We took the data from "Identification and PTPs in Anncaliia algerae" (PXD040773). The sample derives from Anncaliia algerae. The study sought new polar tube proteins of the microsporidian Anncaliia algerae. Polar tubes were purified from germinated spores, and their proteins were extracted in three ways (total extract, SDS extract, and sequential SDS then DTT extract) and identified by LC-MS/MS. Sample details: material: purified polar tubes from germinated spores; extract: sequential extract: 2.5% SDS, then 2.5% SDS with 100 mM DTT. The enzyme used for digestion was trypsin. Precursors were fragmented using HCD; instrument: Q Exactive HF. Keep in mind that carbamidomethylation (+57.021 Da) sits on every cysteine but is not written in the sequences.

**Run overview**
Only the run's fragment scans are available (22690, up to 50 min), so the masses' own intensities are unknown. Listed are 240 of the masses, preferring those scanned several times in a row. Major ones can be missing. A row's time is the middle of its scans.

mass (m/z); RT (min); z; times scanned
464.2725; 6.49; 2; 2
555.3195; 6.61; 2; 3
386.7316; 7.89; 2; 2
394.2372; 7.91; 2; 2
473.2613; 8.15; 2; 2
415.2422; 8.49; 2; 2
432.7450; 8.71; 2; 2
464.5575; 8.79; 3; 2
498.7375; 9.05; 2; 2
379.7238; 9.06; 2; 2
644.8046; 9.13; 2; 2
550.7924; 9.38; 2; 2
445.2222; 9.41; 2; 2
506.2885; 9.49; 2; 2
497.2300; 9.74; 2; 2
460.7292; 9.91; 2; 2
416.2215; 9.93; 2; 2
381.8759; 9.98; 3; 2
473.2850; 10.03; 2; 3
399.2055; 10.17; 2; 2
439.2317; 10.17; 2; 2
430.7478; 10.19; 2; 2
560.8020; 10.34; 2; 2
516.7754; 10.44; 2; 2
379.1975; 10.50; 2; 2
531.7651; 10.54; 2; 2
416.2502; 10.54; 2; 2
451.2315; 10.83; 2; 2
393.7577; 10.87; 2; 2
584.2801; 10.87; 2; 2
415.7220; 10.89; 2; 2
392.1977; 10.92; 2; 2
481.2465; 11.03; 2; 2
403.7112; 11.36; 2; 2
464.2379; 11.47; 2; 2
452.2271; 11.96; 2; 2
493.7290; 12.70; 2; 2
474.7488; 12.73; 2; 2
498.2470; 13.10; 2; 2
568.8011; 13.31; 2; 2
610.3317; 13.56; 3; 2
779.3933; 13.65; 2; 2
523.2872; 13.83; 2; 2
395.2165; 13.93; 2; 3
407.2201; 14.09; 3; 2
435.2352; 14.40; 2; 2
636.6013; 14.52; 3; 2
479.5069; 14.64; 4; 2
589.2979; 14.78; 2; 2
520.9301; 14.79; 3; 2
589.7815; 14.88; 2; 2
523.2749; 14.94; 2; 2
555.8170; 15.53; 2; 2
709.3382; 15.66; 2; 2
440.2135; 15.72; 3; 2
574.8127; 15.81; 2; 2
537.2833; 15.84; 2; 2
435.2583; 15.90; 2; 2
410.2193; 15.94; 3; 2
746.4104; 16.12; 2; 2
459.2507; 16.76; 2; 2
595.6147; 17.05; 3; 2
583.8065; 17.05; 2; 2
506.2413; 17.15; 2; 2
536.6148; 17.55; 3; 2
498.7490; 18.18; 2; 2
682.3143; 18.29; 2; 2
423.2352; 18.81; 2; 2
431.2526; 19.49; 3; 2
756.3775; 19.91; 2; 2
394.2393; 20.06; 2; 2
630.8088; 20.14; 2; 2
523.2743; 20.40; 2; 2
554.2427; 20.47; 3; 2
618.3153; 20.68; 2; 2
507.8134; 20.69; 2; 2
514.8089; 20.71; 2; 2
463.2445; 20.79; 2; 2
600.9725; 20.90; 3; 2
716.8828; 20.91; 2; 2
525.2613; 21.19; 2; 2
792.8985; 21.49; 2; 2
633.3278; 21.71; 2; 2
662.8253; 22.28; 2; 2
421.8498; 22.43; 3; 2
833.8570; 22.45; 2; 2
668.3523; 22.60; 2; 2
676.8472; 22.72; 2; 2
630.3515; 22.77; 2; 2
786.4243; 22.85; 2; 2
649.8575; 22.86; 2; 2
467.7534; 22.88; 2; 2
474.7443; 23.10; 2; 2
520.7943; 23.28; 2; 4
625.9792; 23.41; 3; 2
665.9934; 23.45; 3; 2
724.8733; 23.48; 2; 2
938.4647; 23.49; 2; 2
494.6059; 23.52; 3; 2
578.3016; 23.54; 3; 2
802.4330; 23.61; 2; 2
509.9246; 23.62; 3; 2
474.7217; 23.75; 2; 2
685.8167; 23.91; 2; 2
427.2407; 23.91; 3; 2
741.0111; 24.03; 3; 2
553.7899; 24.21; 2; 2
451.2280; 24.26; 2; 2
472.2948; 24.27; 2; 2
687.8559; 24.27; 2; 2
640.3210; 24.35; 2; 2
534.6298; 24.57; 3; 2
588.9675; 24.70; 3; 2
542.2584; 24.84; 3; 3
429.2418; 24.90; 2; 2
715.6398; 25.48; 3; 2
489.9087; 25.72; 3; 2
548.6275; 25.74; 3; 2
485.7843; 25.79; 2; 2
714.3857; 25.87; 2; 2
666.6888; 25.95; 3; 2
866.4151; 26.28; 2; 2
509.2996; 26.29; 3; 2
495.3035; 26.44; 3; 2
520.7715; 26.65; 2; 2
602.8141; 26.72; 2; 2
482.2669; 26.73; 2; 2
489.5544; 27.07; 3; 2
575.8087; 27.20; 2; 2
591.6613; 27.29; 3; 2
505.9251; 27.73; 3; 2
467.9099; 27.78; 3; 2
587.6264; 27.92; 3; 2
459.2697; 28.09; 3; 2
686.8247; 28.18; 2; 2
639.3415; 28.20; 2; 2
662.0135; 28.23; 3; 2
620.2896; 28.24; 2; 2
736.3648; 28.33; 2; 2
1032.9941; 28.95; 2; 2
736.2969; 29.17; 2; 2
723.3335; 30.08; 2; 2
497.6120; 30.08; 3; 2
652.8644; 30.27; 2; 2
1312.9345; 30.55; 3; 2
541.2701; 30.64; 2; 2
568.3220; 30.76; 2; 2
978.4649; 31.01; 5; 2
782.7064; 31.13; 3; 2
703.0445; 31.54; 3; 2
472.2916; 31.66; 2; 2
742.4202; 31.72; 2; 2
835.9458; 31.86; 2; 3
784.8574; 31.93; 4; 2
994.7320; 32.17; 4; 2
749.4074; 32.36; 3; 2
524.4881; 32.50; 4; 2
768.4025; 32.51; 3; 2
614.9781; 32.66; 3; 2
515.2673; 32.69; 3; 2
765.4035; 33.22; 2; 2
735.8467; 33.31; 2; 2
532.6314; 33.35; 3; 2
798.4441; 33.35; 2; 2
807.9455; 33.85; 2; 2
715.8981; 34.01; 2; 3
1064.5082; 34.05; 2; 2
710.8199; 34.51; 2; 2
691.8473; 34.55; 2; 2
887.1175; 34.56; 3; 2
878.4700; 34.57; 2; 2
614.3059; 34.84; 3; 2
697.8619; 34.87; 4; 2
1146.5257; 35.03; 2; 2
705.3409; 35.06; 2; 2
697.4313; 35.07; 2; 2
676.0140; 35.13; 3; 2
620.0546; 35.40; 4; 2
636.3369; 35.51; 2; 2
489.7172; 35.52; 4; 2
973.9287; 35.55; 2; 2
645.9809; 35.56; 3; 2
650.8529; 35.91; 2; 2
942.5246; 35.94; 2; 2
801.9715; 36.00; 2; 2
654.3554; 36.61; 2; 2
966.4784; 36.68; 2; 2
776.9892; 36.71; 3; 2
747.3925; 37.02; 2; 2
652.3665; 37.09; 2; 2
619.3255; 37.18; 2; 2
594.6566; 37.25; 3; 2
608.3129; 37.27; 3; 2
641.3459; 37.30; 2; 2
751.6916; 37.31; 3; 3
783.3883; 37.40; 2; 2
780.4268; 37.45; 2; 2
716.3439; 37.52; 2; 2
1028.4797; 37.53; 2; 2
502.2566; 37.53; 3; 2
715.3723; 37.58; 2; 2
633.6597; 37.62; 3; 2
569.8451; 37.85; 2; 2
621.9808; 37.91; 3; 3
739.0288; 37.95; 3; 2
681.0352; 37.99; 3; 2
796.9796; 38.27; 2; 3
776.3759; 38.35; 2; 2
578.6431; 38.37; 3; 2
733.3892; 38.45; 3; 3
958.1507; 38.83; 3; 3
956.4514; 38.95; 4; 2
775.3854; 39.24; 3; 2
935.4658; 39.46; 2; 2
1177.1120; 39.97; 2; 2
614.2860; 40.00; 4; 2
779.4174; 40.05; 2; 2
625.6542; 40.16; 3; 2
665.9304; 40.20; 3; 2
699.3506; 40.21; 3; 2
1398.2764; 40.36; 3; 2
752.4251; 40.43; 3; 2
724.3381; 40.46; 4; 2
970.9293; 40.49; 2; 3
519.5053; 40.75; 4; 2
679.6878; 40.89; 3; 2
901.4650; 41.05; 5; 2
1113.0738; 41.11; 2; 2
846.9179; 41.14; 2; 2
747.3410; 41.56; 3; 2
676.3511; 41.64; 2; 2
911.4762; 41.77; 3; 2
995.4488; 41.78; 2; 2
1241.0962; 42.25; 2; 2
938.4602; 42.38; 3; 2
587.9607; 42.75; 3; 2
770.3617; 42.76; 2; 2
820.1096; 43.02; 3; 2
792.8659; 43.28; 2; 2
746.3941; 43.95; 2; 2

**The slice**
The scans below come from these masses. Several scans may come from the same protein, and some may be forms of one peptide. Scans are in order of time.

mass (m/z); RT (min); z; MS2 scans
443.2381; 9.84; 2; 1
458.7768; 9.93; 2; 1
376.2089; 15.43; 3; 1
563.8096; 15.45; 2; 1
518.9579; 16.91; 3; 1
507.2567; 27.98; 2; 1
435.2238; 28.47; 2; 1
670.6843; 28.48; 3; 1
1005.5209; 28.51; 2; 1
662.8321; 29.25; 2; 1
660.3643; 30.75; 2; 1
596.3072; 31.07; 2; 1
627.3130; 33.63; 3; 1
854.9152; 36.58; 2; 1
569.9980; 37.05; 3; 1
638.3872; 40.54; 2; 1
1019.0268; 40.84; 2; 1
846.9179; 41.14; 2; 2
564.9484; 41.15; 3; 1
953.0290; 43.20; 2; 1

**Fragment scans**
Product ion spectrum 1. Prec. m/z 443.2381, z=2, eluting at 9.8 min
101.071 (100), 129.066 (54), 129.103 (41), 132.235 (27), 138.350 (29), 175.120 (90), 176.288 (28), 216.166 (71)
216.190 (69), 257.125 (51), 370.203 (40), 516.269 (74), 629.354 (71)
Top hit: AGQLGFHR, 0.99
Protein: 60S ribosomal protein L3 (H312_03065, A0A059EXY0)
Annotated peaks:
101.071 (100) <a2>, 129.066 (54) <b2>, 129.103 (41) <unknown>, 132.235 (27) <unknown>, 138.350 (29) <unknown>, 175.120 (90) <y1>, 176.288 (28) <unknown>, 216.166 (71) <unknown>
216.190 (69) <unknown>, 257.125 (51) <b3>, 370.203 (40) <unknown>, 516.269 (74) <y4>, 629.354 (71) <y5>

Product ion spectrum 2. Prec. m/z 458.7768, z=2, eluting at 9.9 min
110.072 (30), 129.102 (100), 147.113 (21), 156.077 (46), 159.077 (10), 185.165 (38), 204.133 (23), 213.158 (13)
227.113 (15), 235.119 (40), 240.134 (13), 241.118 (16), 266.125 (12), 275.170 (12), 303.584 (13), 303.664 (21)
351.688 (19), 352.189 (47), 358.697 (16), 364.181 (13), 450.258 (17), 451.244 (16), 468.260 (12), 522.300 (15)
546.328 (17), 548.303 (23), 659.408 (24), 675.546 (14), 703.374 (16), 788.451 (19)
Top hit: KELASLAGK, 0.99
Protein: Ribosomal protein eL8/eL30/eS12/Gadd45 domain-containing protein (H312_00590, A0A059F4B9)
Annotated peaks:
110.072 (30) <unknown>, 129.102 (100) <y1-18>, 147.113 (21) <y1>, 156.077 (46) <unknown>, 159.077 (10) <unknown>, 185.165 (38) <unknown>, 204.133 (23) <y2>, 213.158 (13) <unknown>
227.113 (15) <unknown>, 235.119 (40) <unknown>, 240.134 (13) <b2-18>, 241.118 (16) <b2-17>, 266.125 (12) <unknown>, 275.170 (12) <y3>, 303.584 (13) <unknown>, 303.664 (21) <unknown>
351.688 (19) <unknown>, 352.189 (47) <unknown>, 358.697 (16) <unknown>, 364.181 (13) <unknown>, 450.258 (17) <p-17(2+)>, 451.244 (16) <unknown>, 468.260 (12) <unknown>, 522.300 (15) <unknown>
546.328 (17) <y6>, 548.303 (23) <unknown>, 659.408 (24) <y7>, 675.546 (14) <unknown>, 703.374 (16) <unknown>, 788.451 (19) <y8>

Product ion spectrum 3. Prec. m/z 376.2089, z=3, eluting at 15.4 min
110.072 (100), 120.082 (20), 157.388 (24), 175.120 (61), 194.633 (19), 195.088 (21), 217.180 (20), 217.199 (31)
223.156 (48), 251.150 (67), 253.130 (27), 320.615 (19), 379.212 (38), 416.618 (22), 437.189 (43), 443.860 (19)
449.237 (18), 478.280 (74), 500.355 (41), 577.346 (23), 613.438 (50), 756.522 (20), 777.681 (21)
Top hit: GHNQLVVGFR, 0.99
Protein: Ribosomal protein eL8/eL30/eS12/Gadd45 domain-containing protein (H312_00590, A0A059F4B9)
Annotated peaks:
110.072 (100) <immonium H>, 120.082 (20) <immonium F>, 157.388 (24) <unknown>, 175.120 (61) <y1>, 194.633 (19) <unknown>, 195.088 (21) <b2>, 217.180 (20) <unknown>, 217.199 (31) <unknown>
223.156 (48) <unknown>, 251.150 (67) <unknown>, 253.130 (27) <unknown>, 320.615 (19) <unknown>, 379.212 (38) <y3>, 416.618 (22) <unknown>, 437.189 (43) <b4>, 443.860 (19) <unknown>
449.237 (18) <unknown>, 478.280 (74) <y4>, 500.355 (41) <unknown>, 577.346 (23) <y5>, 613.438 (50) <unknown>, 756.522 (20) <unknown>, 777.681 (21) <unknown>

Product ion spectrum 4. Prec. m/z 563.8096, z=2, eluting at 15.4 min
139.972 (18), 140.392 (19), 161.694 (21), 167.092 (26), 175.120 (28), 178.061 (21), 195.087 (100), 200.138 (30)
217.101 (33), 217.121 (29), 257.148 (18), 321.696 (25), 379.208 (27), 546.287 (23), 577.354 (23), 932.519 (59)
The same neutral mass as scan 3, in a different charge state and at about the same time. Recurring here: that scan's b2, y1, y3 and y5.
Top hit: GHNQLVVGFR, 0.90
Protein: Ribosomal protein eL8/eL30/eS12/Gadd45 domain-containing protein (H312_00590, A0A059F4B9)
Annotated peaks:
139.972 (18) <unknown>, 140.392 (19) <unknown>, 161.694 (21) <unknown>, 167.092 (26) <a2>, 175.120 (28) <y1>, 178.061 (21) <unknown>, 195.087 (100) <b2>, 200.138 (30) <unknown>
217.101 (33) <unknown>, 217.121 (29) <unknown>, 257.148 (18) <unknown>, 321.696 (25) <unknown>, 379.208 (27) <y3>, 546.287 (23) <unknown>, 577.354 (23) <y5>, 932.519 (59) <y8>

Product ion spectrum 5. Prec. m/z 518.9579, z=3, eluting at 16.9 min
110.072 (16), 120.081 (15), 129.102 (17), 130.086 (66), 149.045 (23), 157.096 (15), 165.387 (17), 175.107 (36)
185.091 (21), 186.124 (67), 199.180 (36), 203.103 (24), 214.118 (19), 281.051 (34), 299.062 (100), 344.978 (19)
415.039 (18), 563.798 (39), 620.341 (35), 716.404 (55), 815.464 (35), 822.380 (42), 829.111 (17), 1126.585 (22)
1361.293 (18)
Top hit: TTLISSHVNQSVIR, 0.90
Protein: 60S ribosomal protein L3 (H312_03065, A0A059EXY0)
Annotated peaks:
110.072 (16) <immonium H>, 120.081 (15) <unknown>, 129.102 (17) <unknown>, 130.086 (66) <unknown>, 149.045 (23) <unknown>, 157.096 (15) <unknown>, 165.387 (17) <unknown>, 175.107 (36) <a2>
185.091 (21) <b2-18>, 186.124 (67) <unknown>, 199.180 (36) <unknown>, 203.103 (24) <b2>, 214.118 (19) <unknown>, 281.051 (34) <unknown>, 299.062 (100) <unknown>, 344.978 (19) <unknown>
415.039 (18) <unknown>, 563.798 (39) <y10(2+)>, 620.341 (35) <y11(2+)>, 716.404 (55) <y6>, 815.464 (35) <y7>, 822.380 (42) <unknown>, 829.111 (17) <unknown>, 1126.585 (22) <y10>
1361.293 (18) <unknown>

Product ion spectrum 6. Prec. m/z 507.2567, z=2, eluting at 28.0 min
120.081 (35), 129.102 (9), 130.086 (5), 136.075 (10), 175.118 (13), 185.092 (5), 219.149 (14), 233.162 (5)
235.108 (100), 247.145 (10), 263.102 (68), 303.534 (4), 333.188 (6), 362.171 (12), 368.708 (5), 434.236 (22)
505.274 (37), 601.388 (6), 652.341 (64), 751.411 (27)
Top hit: DFVFATTGR, 0.99
Protein: Ribosomal protein eL8/eL30/eS12/Gadd45 domain-containing protein (H312_00590, A0A059F4B9)
Annotated peaks:
120.081 (35) <immonium F>, 129.102 (9) <unknown>, 130.086 (5) <unknown>, 136.075 (10) <unknown>, 175.118 (13) <y1>, 185.092 (5) <unknown>, 219.149 (14) <internal FV-28>, 233.162 (5) <unknown>
235.108 (100) <a2>, 247.145 (10) <internal FV>, 263.102 (68) <b2>, 303.534 (4) <unknown>, 333.188 (6) <y3>, 362.171 (12) <b3>, 368.708 (5) <unknown>, 434.236 (22) <y4>
505.274 (37) <y5>, 601.388 (6) <unknown>, 652.341 (64) <y6>, 751.411 (27) <y7>

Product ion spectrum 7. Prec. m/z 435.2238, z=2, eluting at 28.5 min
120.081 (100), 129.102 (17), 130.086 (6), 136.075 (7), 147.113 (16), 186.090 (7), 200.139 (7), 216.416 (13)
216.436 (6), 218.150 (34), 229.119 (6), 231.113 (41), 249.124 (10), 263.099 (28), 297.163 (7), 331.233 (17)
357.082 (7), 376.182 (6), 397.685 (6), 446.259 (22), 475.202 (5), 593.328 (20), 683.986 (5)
Top hit: EFFDIAK, 0.99
Protein: Triosephosphate isomerase (H312_02969, A0A059EX97)
Annotated peaks:
120.081 (100) <immonium F>, 129.102 (17) <y1-18>, 130.086 (6) <y1-17>, 136.075 (7) <unknown>, 147.113 (16) <y1>, 186.090 (7) <unknown>, 200.139 (7) <y2-18>, 216.416 (13) <unknown>
216.436 (6) <unknown>, 218.150 (34) <y2>, 229.119 (6) <internal DI>, 231.113 (41) <unknown>, 249.124 (10) <a2>, 263.099 (28) <internal FD>, 297.163 (7) <unknown>, 331.233 (17) <y3>
357.082 (7) <unknown>, 376.182 (6) <unknown>, 397.685 (6) <unknown>, 446.259 (22) <y4>, 475.202 (5) <unknown>, 593.328 (20) <y5>, 683.986 (5) <unknown>

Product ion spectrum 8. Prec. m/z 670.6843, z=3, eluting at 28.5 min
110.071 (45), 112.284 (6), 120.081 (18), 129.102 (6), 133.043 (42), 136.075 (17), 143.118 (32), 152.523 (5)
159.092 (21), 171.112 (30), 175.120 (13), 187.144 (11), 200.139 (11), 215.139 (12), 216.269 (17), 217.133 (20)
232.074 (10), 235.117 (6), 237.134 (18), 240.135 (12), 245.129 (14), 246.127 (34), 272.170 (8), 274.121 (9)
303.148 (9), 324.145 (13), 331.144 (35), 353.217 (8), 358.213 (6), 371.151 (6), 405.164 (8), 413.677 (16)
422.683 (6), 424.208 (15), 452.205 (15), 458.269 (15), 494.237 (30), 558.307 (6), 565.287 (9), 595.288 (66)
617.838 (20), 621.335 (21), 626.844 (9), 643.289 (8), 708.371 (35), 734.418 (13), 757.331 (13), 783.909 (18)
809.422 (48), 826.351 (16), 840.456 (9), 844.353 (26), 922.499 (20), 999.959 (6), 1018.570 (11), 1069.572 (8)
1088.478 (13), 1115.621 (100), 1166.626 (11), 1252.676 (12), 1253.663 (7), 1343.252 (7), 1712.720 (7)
Top hit: VACIGAWHPANVLYSVPR, 0.99
Protein: 60S ribosomal protein L3 (H312_03065, A0A059EXY0)
Annotated peaks:
110.071 (45) <immonium H>, 112.284 (6) <unknown>, 120.081 (18) <unknown>, 129.102 (6) <unknown>, 133.043 (42) <immonium C(cam)>, 136.075 (17) <immonium Y>, 143.118 (32) <a2>, 152.523 (5) <unknown>
159.092 (21) <immonium W>, 171.112 (30) <b2>, 175.120 (13) <y1>, 187.144 (11) <unknown>, 200.139 (11) <unknown>, 215.139 (12) <unknown>, 216.269 (17) <unknown>, 217.133 (20) <unknown>
232.074 (10) <unknown>, 235.117 (6) <unknown>, 237.134 (18) <unknown>, 240.135 (12) <unknown>, 245.129 (14) <unknown>, 246.127 (34) <unknown>, 272.170 (8) <y2>, 274.121 (9) <unknown>
303.148 (9) <a3>, 324.145 (13) <unknown>, 331.144 (35) <b3>, 353.217 (8) <unknown>, 358.213 (6) <unknown>, 371.151 (6) <unknown>, 405.164 (8) <unknown>, 413.677 (16) <unknown>
422.683 (6) <unknown>, 424.208 (15) <unknown>, 452.205 (15) <internal GAWH>, 458.269 (15) <y4>, 494.237 (30) <unknown>, 558.307 (6) <y10(2+)>, 565.287 (9) <unknown>, 595.288 (66) <unknown>
617.838 (20) <y11-18(2+)>, 621.335 (21) <y5>, 626.844 (9) <y11(2+)>, 643.289 (8) <unknown>, 708.371 (35) <unknown>, 734.418 (13) <y6>, 757.331 (13) <unknown>, 783.909 (18) <y14(2+)>
809.422 (48) <unknown>, 826.351 (16) <unknown>, 840.456 (9) <y15(2+)>, 844.353 (26) <unknown>, 922.499 (20) <unknown>, 999.959 (6) <unknown>, 1018.570 (11) <y9>, 1069.572 (8) <unknown>
1088.478 (13) <unknown>, 1115.621 (100) <y10>, 1166.626 (11) <unknown>, 1252.676 (12) <y11>, 1253.663 (7) <unknown>, 1343.252 (7) <unknown>, 1712.720 (7) <unknown>

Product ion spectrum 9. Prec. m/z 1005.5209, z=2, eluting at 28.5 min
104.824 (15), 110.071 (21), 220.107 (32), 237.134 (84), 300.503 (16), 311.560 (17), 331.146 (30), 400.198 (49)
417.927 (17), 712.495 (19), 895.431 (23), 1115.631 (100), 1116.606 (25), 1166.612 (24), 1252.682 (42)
The same neutral mass as scan 8, in a different charge state and at about the same time. The peaks in common include scan 8's b3, y10 and y11.
Top hit: VACIGAWHPANVLYSVPR, 0.60
Protein: 60S ribosomal protein L3 (H312_03065, A0A059EXY0), if the peptide is right
Annotated peaks:
104.824 (15) <unknown>, 110.071 (21) <immonium H>, 220.107 (32) <unknown>, 237.134 (84) <unknown>, 300.503 (16) <unknown>, 311.560 (17) <unknown>, 331.146 (30) <b3>, 400.198 (49) <unknown>
417.927 (17) <unknown>, 712.495 (19) <unknown>, 895.431 (23) <b8>, 1115.631 (100) <y10>, 1116.606 (25) <unknown>, 1166.612 (24) <unknown>, 1252.682 (42) <y11>

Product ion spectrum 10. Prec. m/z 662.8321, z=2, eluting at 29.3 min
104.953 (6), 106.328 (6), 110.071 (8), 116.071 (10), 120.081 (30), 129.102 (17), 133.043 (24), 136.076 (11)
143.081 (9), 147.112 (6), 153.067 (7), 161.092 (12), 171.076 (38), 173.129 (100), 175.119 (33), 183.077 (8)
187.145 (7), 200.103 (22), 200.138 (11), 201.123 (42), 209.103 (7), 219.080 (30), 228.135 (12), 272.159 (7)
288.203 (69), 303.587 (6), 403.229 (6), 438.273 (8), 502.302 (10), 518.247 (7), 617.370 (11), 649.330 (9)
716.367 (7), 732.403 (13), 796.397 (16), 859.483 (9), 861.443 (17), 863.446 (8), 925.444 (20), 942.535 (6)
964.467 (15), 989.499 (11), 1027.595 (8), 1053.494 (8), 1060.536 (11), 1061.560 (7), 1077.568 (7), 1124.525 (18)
Top hit: SIAQEFM(+15.99)VDIR, 0.99
Protein: Core Histone H2A/H2B/H3 domain-containing protein (H312_01143, A0A059F271)
Annotated peaks:
104.953 (6) <unknown>, 106.328 (6) <unknown>, 110.071 (8) <unknown>, 116.071 (10) <unknown>, 120.081 (30) <immonium F>, 129.102 (17) <unknown>, 133.043 (24) <unknown>, 136.076 (11) <unknown>
143.081 (9) <unknown>, 147.112 (6) <unknown>, 153.067 (7) <unknown>, 161.092 (12) <unknown>, 171.076 (38) <unknown>, 173.129 (100) <a2>, 175.119 (33) <y1>, 183.077 (8) <unknown>
187.145 (7) <unknown>, 200.103 (22) <internal AQ>, 200.138 (11) <unknown>, 201.123 (42) <b2>, 209.103 (7) <unknown>, 219.080 (30) <unknown>, 228.135 (12) <unknown>, 272.159 (7) <b3>
288.203 (69) <y2>, 303.587 (6) <unknown>, 403.229 (6) <y3>, 438.273 (8) <unknown>, 502.302 (10) <y4>, 518.247 (7) <y8-18(2+)>, 617.370 (11) <unknown>, 649.330 (9) <y5>
716.367 (7) <unknown>, 732.403 (13) <y6-64>, 796.397 (16) <y6>, 859.483 (9) <unknown>, 861.443 (17) <y7-64>, 863.446 (8) <unknown>, 925.444 (20) <y7>, 942.535 (6) <unknown>
964.467 (15) <unknown>, 989.499 (11) <y8-64>, 1027.595 (8) <unknown>, 1053.494 (8) <y8>, 1060.536 (11) <y9-64>, 1061.560 (7) <unknown>, 1077.568 (7) <unknown>, 1124.525 (18) <y9>

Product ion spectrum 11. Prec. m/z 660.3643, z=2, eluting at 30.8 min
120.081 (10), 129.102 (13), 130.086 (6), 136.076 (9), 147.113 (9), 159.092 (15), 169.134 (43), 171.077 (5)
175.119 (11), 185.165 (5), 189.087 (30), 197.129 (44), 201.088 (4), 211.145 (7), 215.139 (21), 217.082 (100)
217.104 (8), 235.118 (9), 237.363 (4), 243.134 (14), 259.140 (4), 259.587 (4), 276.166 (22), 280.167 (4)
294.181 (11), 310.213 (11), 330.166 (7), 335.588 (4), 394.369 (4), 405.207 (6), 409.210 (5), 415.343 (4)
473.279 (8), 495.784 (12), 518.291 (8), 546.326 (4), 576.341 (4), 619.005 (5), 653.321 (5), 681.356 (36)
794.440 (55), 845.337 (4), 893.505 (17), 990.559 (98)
Top hit: SEIPVIYIETR, 0.99
Protein: Ribosomal protein eL8/eL30/eS12/Gadd45 domain-containing protein (H312_00590, A0A059F4B9)
Annotated peaks:
120.081 (10) <unknown>, 129.102 (13) <unknown>, 130.086 (6) <unknown>, 136.076 (9) <immonium Y>, 147.113 (9) <unknown>, 159.092 (15) <unknown>, 169.134 (43) <internal PV-28>, 171.077 (5) <unknown>
175.119 (11) <y1>, 185.165 (5) <unknown>, 189.087 (30) <a2>, 197.129 (44) <internal PV>, 201.088 (4) <unknown>, 211.145 (7) <internal IP>, 215.139 (21) <internal EI-28>, 217.082 (100) <b2>
217.104 (8) <unknown>, 235.118 (9) <unknown>, 237.363 (4) <unknown>, 243.134 (14) <internal EI>, 259.140 (4) <y2-17>, 259.587 (4) <unknown>, 276.166 (22) <y2>, 280.167 (4) <unknown>
294.181 (11) <unknown>, 310.213 (11) <internal IPV>, 330.166 (7) <b3>, 335.588 (4) <unknown>, 394.369 (4) <unknown>, 405.207 (6) <y3>, 409.210 (5) <b4-18>, 415.343 (4) <unknown>
473.279 (8) <unknown>, 495.784 (12) <y8(2+)>, 518.291 (8) <y4>, 546.326 (4) <unknown>, 576.341 (4) <unknown>, 619.005 (5) <unknown>, 653.321 (5) <unknown>, 681.356 (36) <y5>
794.440 (55) <y6>, 845.337 (4) <unknown>, 893.505 (17) <y7>, 990.559 (98) <y8>

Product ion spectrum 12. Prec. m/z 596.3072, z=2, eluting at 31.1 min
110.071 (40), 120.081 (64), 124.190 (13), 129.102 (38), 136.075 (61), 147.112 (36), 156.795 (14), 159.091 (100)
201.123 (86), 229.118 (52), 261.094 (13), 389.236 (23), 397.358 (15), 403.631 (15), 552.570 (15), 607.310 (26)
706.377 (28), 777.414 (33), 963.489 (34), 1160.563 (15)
Top hit: VEWAVSMLEK, 0.99
Protein: 60S ribosomal protein L3 (H312_03065, A0A059EXY0)
Annotated peaks:
110.071 (40) <unknown>, 120.081 (64) <unknown>, 124.190 (13) <unknown>, 129.102 (38) <y1-18>, 136.075 (61) <unknown>, 147.112 (36) <y1>, 156.795 (14) <unknown>, 159.091 (100) <immonium W>
201.123 (86) <a2>, 229.118 (52) <b2>, 261.094 (13) <unknown>, 389.236 (23) <y3>, 397.358 (15) <unknown>, 403.631 (15) <unknown>, 552.570 (15) <unknown>, 607.310 (26) <y5>
706.377 (28) <y6>, 777.414 (33) <y7>, 963.489 (34) <y8>, 1160.563 (15) <unknown>

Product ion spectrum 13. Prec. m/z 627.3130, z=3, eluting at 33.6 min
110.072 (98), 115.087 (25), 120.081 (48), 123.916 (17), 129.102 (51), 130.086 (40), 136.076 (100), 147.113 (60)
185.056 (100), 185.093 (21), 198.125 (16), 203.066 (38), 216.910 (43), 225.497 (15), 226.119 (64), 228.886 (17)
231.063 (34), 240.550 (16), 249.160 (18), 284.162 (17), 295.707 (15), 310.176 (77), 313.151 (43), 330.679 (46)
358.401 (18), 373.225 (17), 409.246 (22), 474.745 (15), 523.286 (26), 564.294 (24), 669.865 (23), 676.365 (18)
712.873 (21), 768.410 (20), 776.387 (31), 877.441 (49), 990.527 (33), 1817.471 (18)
Top hit: DDPQSPIHLTGFYVYK, 0.99
Protein: 60S ribosomal protein L3 (H312_03065, A0A059EXY0)
Annotated peaks:
110.072 (98) <immonium H>, 115.087 (25) <unknown>, 120.081 (48) <immonium F>, 123.916 (17) <unknown>, 129.102 (51) <y1-18>, 130.086 (40) <y1-17>, 136.076 (100) <immonium Y>, 147.113 (60) <y1>
185.056 (100) <unknown>, 185.093 (21) <internal SP>, 198.125 (16) <internal PQ-28>, 203.066 (38) <a2>, 216.910 (43) <unknown>, 225.497 (15) <unknown>, 226.119 (64) <internal PQ>, 228.886 (17) <unknown>
231.063 (34) <b2>, 240.550 (16) <unknown>, 249.160 (18) <unknown>, 284.162 (17) <unknown>, 295.707 (15) <unknown>, 310.176 (77) <y2>, 313.151 (43) <internal PQS>, 330.679 (46) <unknown>
358.401 (18) <unknown>, 373.225 (17) <unknown>, 409.246 (22) <y3>, 474.745 (15) <unknown>, 523.286 (26) <internal PQSPI>, 564.294 (24) <y9(2+)>, 669.865 (23) <unknown>, 676.365 (18) <unknown>
712.873 (21) <y12(2+)>, 768.410 (20) <y13-17(2+)>, 776.387 (31) <y6>, 877.441 (49) <y7>, 990.527 (33) <y8>, 1817.471 (18) <unknown>

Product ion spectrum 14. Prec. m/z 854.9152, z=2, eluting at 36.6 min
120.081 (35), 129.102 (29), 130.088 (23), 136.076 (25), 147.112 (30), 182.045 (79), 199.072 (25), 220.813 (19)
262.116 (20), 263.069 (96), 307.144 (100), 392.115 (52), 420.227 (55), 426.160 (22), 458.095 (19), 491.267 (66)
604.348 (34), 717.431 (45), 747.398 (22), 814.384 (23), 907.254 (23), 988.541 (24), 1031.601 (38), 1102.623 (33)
Top hit: DM(+15.99)ESQANSILLALCK, 0.99
Protein: Ribosomal protein eL8/eL30/eS12/Gadd45 domain-containing protein (H312_00590, A0A059F4B9)
Annotated peaks:
120.081 (35) <unknown>, 129.102 (29) <y1-18>, 130.088 (23) <y1-17>, 136.076 (25) <unknown>, 147.112 (30) <y1>, 182.045 (79) <unknown>, 199.072 (25) <b2-64>, 220.813 (19) <unknown>
262.116 (20) <unknown>, 263.069 (96) <b2>, 307.144 (100) <y2>, 392.115 (52) <b3>, 420.227 (55) <y3>, 426.160 (22) <unknown>, 458.095 (19) <unknown>, 491.267 (66) <y4>
604.348 (34) <y5>, 717.431 (45) <y6>, 747.398 (22) <unknown>, 814.384 (23) <unknown>, 907.254 (23) <unknown>, 988.541 (24) <unknown>, 1031.601 (38) <y9>, 1102.623 (33) <y10>

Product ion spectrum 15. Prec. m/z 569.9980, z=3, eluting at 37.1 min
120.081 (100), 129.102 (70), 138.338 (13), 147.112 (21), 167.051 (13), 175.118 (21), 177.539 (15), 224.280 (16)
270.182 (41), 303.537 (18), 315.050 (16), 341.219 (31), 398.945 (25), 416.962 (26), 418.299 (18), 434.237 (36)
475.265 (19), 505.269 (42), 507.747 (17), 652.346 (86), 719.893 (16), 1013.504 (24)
Relative to scan 6, this peptide measures about 694.47 Da heavier. Shared peaks include scan 6's y1, y4, y5 and y6.
Top hit: IGVIALKDFVFATTGR, 0.90
Protein: Ribosomal protein eL8/eL30/eS12/Gadd45 domain-containing protein (H312_00590, A0A059F4B9)
Annotated peaks:
120.081 (100) <immonium F>, 129.102 (70) <unknown>, 138.338 (13) <unknown>, 147.112 (21) <unknown>, 167.051 (13) <unknown>, 175.118 (21) <y1>, 177.539 (15) <unknown>, 224.280 (16) <unknown>
270.182 (41) <b3>, 303.537 (18) <unknown>, 315.050 (16) <unknown>, 341.219 (31) <internal GVIA>, 398.945 (25) <unknown>, 416.962 (26) <unknown>, 418.299 (18) <unknown>, 434.237 (36) <y4>
475.265 (19) <unknown>, 505.269 (42) <y5>, 507.747 (17) <unknown>, 652.346 (86) <y6>, 719.893 (16) <y13(2+)>, 1013.504 (24) <y9>

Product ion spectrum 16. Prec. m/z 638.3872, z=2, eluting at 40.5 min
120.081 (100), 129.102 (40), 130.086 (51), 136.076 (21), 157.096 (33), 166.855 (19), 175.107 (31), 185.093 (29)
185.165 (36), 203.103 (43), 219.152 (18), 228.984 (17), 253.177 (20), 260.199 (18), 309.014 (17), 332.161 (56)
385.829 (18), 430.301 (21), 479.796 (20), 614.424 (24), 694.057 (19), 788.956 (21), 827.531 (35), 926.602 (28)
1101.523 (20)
Top hit: TTFVNVLAGLIK, 0.99
Protein: ABC transporter E family member 2 (H312_01081, A0A059F2L5)
Annotated peaks:
120.081 (100) <immonium F>, 129.102 (40) <y1-18>, 130.086 (51) <y1-17>, 136.076 (21) <unknown>, 157.096 (33) <unknown>, 166.855 (19) <unknown>, 175.107 (31) <a2>, 185.093 (29) <b2-18>
185.165 (36) <unknown>, 203.103 (43) <b2>, 219.152 (18) <unknown>, 228.984 (17) <unknown>, 253.177 (20) <unknown>, 260.199 (18) <y2>, 309.014 (17) <unknown>, 332.161 (56) <b3-18>
385.829 (18) <unknown>, 430.301 (21) <y4>, 479.796 (20) <unknown>, 614.424 (24) <y6>, 694.057 (19) <unknown>, 788.956 (21) <unknown>, 827.531 (35) <y8>, 926.602 (28) <y9>
1101.523 (20) <unknown>

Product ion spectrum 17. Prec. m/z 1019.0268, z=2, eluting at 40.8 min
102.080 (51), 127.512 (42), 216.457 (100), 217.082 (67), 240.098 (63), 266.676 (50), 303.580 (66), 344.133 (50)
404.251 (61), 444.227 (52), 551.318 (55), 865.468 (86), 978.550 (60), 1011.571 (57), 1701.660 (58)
Top hit: SEEQSSLNLALSQVFSVAK, 0.90
Protein: Ribosomal protein eL8/eL30/eS12/Gadd45 domain-containing protein (H312_00590, A0A059F4B9)
Annotated peaks:
102.080 (51) <unknown>, 127.512 (42) <unknown>, 216.457 (100) <unknown>, 217.082 (67) <b2>, 240.098 (63) <unknown>, 266.676 (50) <unknown>, 303.580 (66) <unknown>, 344.133 (50) <unknown>
404.251 (61) <y4>, 444.227 (52) <unknown>, 551.318 (55) <y5>, 865.468 (86) <y8>, 978.550 (60) <unknown>, 1011.571 (57) <unknown>, 1701.660 (58) <unknown>

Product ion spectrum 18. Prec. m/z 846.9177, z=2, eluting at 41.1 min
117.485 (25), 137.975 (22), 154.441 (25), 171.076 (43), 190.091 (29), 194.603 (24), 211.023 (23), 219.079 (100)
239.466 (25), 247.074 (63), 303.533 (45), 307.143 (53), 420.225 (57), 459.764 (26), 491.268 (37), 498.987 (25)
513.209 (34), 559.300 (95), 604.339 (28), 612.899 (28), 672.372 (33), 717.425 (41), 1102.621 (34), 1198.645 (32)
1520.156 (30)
Compared with scan 14, the neutral mass is about 16.00 Da lighter. The peaks in common include scan 14's y2, y3, y4, y5, y6 and y10. Shifted by that mass: scan 14's b2 to 247.07.
Top hit: DMESQANSILLALCK, 0.99
Protein: Ribosomal protein eL8/eL30/eS12/Gadd45 domain-containing protein (H312_00590, A0A059F4B9)
Annotated peaks:
117.485 (25) <unknown>, 137.975 (22) <unknown>, 154.441 (25) <unknown>, 171.076 (43) <unknown>, 190.091 (29) <unknown>, 194.603 (24) <unknown>, 211.023 (23) <unknown>, 219.079 (100) <a2>
239.466 (25) <unknown>, 247.074 (63) <b2>, 303.533 (45) <unknown>, 307.143 (53) <y2>, 420.225 (57) <y3>, 459.764 (26) <unknown>, 491.268 (37) <y4>, 498.987 (25) <unknown>
513.209 (34) <unknown>, 559.300 (95) <unknown>, 604.339 (28) <y5>, 612.899 (28) <unknown>, 672.372 (33) <unknown>, 717.425 (41) <y6>, 1102.621 (34) <y10>, 1198.645 (32) <unknown>
1520.156 (30) <unknown>

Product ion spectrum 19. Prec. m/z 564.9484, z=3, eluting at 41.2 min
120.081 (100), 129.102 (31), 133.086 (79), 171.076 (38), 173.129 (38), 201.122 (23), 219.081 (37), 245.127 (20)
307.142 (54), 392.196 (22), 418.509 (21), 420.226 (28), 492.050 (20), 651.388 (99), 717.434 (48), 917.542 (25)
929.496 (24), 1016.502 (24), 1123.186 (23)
Same neutral mass as scan 18, at another charge and at about the same time. Shared peaks include that scan's y2, y3 and y6.
Top hit: DMESQANSILLALCK, 0.90
Protein: Ribosomal protein eL8/eL30/eS12/Gadd45 domain-containing protein (H312_00590, A0A059F4B9)
Annotated peaks:
120.081 (100) <unknown>, 129.102 (31) <y1-18>, 133.086 (79) <unknown>, 171.076 (38) <unknown>, 173.129 (38) <unknown>, 201.122 (23) <unknown>, 219.081 (37) <a2>, 245.127 (20) <unknown>
307.142 (54) <y2>, 392.196 (22) <unknown>, 418.509 (21) <unknown>, 420.226 (28) <y3>, 492.050 (20) <unknown>, 651.388 (99) <unknown>, 717.434 (48) <y6>, 917.542 (25) <y8>
929.496 (24) <unknown>, 1016.502 (24) <unknown>, 1123.186 (23) <unknown>

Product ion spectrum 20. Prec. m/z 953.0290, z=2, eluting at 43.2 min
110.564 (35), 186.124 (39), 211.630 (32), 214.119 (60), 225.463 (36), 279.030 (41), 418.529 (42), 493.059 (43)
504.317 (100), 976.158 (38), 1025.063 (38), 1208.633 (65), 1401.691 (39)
Top hit: NVELGIAPSYPFIPIFK, 0.40
Protein: Triosephosphate isomerase (H312_02969, A0A059EX97), if the peptide is right
Annotated peaks:
110.564 (35) <unknown>, 186.124 (39) <a2>, 211.630 (32) <unknown>, 214.119 (60) <b2>, 225.463 (36) <unknown>, 279.030 (41) <unknown>, 418.529 (42) <unknown>, 493.059 (43) <unknown>
504.317 (100) <y4>, 976.158 (38) <unknown>, 1025.063 (38) <unknown>, 1208.633 (65) <unknown>, 1401.691 (39) <unknown>

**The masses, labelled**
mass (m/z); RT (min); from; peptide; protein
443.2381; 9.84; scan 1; AGQLGFHR; 60S ribosomal protein L3 (A0A059EXY0)
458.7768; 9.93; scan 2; KELASLAGK; Ribosomal protein eL8/eL30/eS12/Gadd45 domain-containing protein (A0A059F4B9)
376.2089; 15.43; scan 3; GHNQLVVGFR; Ribosomal protein eL8/eL30/eS12/Gadd45 domain-containing protein (A0A059F4B9)
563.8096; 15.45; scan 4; GHNQLVVGFR; Ribosomal protein eL8/eL30/eS12/Gadd45 domain-containing protein (A0A059F4B9)
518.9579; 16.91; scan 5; TTLISSHVNQSVIR; 60S ribosomal protein L3 (A0A059EXY0)
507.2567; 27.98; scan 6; DFVFATTGR; Ribosomal protein eL8/eL30/eS12/Gadd45 domain-containing protein (A0A059F4B9)
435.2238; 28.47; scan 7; EFFDIAK; Triosephosphate isomerase (A0A059EX97)
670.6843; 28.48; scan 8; VACIGAWHPANVLYSVPR; 60S ribosomal protein L3 (A0A059EXY0)
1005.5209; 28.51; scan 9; VACIGAWHPANVLYSVPR (uncertain); 60S ribosomal protein L3 (A0A059EXY0), if the peptide is right
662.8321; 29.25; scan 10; SIAQEFM(+15.99)VDIR; Core Histone H2A/H2B/H3 domain-containing protein (A0A059F271)
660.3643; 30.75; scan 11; SEIPVIYIETR; Ribosomal protein eL8/eL30/eS12/Gadd45 domain-containing protein (A0A059F4B9)
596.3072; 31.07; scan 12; VEWAVSMLEK; 60S ribosomal protein L3 (A0A059EXY0)
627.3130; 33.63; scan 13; DDPQSPIHLTGFYVYK; 60S ribosomal protein L3 (A0A059EXY0)
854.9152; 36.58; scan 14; DM(+15.99)ESQANSILLALCK; Ribosomal protein eL8/eL30/eS12/Gadd45 domain-containing protein (A0A059F4B9)
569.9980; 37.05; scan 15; IGVIALKDFVFATTGR; Ribosomal protein eL8/eL30/eS12/Gadd45 domain-containing protein (A0A059F4B9)
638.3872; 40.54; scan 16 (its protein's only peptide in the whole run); TTFVNVLAGLIK; ABC transporter E family member 2 (A0A059F2L5) (rests on one peptide)
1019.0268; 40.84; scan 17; SEEQSSLNLALSQVFSVAK; Ribosomal protein eL8/eL30/eS12/Gadd45 domain-containing protein (A0A059F4B9)
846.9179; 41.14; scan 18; DMESQANSILLALCK; Ribosomal protein eL8/eL30/eS12/Gadd45 domain-containing protein (A0A059F4B9)
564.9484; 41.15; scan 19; DMESQANSILLALCK; Ribosomal protein eL8/eL30/eS12/Gadd45 domain-containing protein (A0A059F4B9)
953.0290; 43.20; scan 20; NVELGIAPSYPFIPIFK (only a guess); Triosephosphate isomerase (A0A059EX97), if the peptide is right

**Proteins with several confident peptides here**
- Scans 1, 5, 8, 12 and 13: 5 peptides of 60S ribosomal protein L3 (H312_03065, A0A059EXY0). These scans cover residues 35-50, 103-116, 190-199 and 247-272 of its 381 residues. Scan 9 may belong here too.
- Scans 2, 3, 4, 6, 11, 14, 15, 17, 18 and 19: 7 peptides of Ribosomal protein eL8/eL30/eS12/Gadd45 domain-containing protein (H312_00590, A0A059F4B9). These scans cover residues 2-30, 49-63, 65-84 and 88-103 of its 118 residues.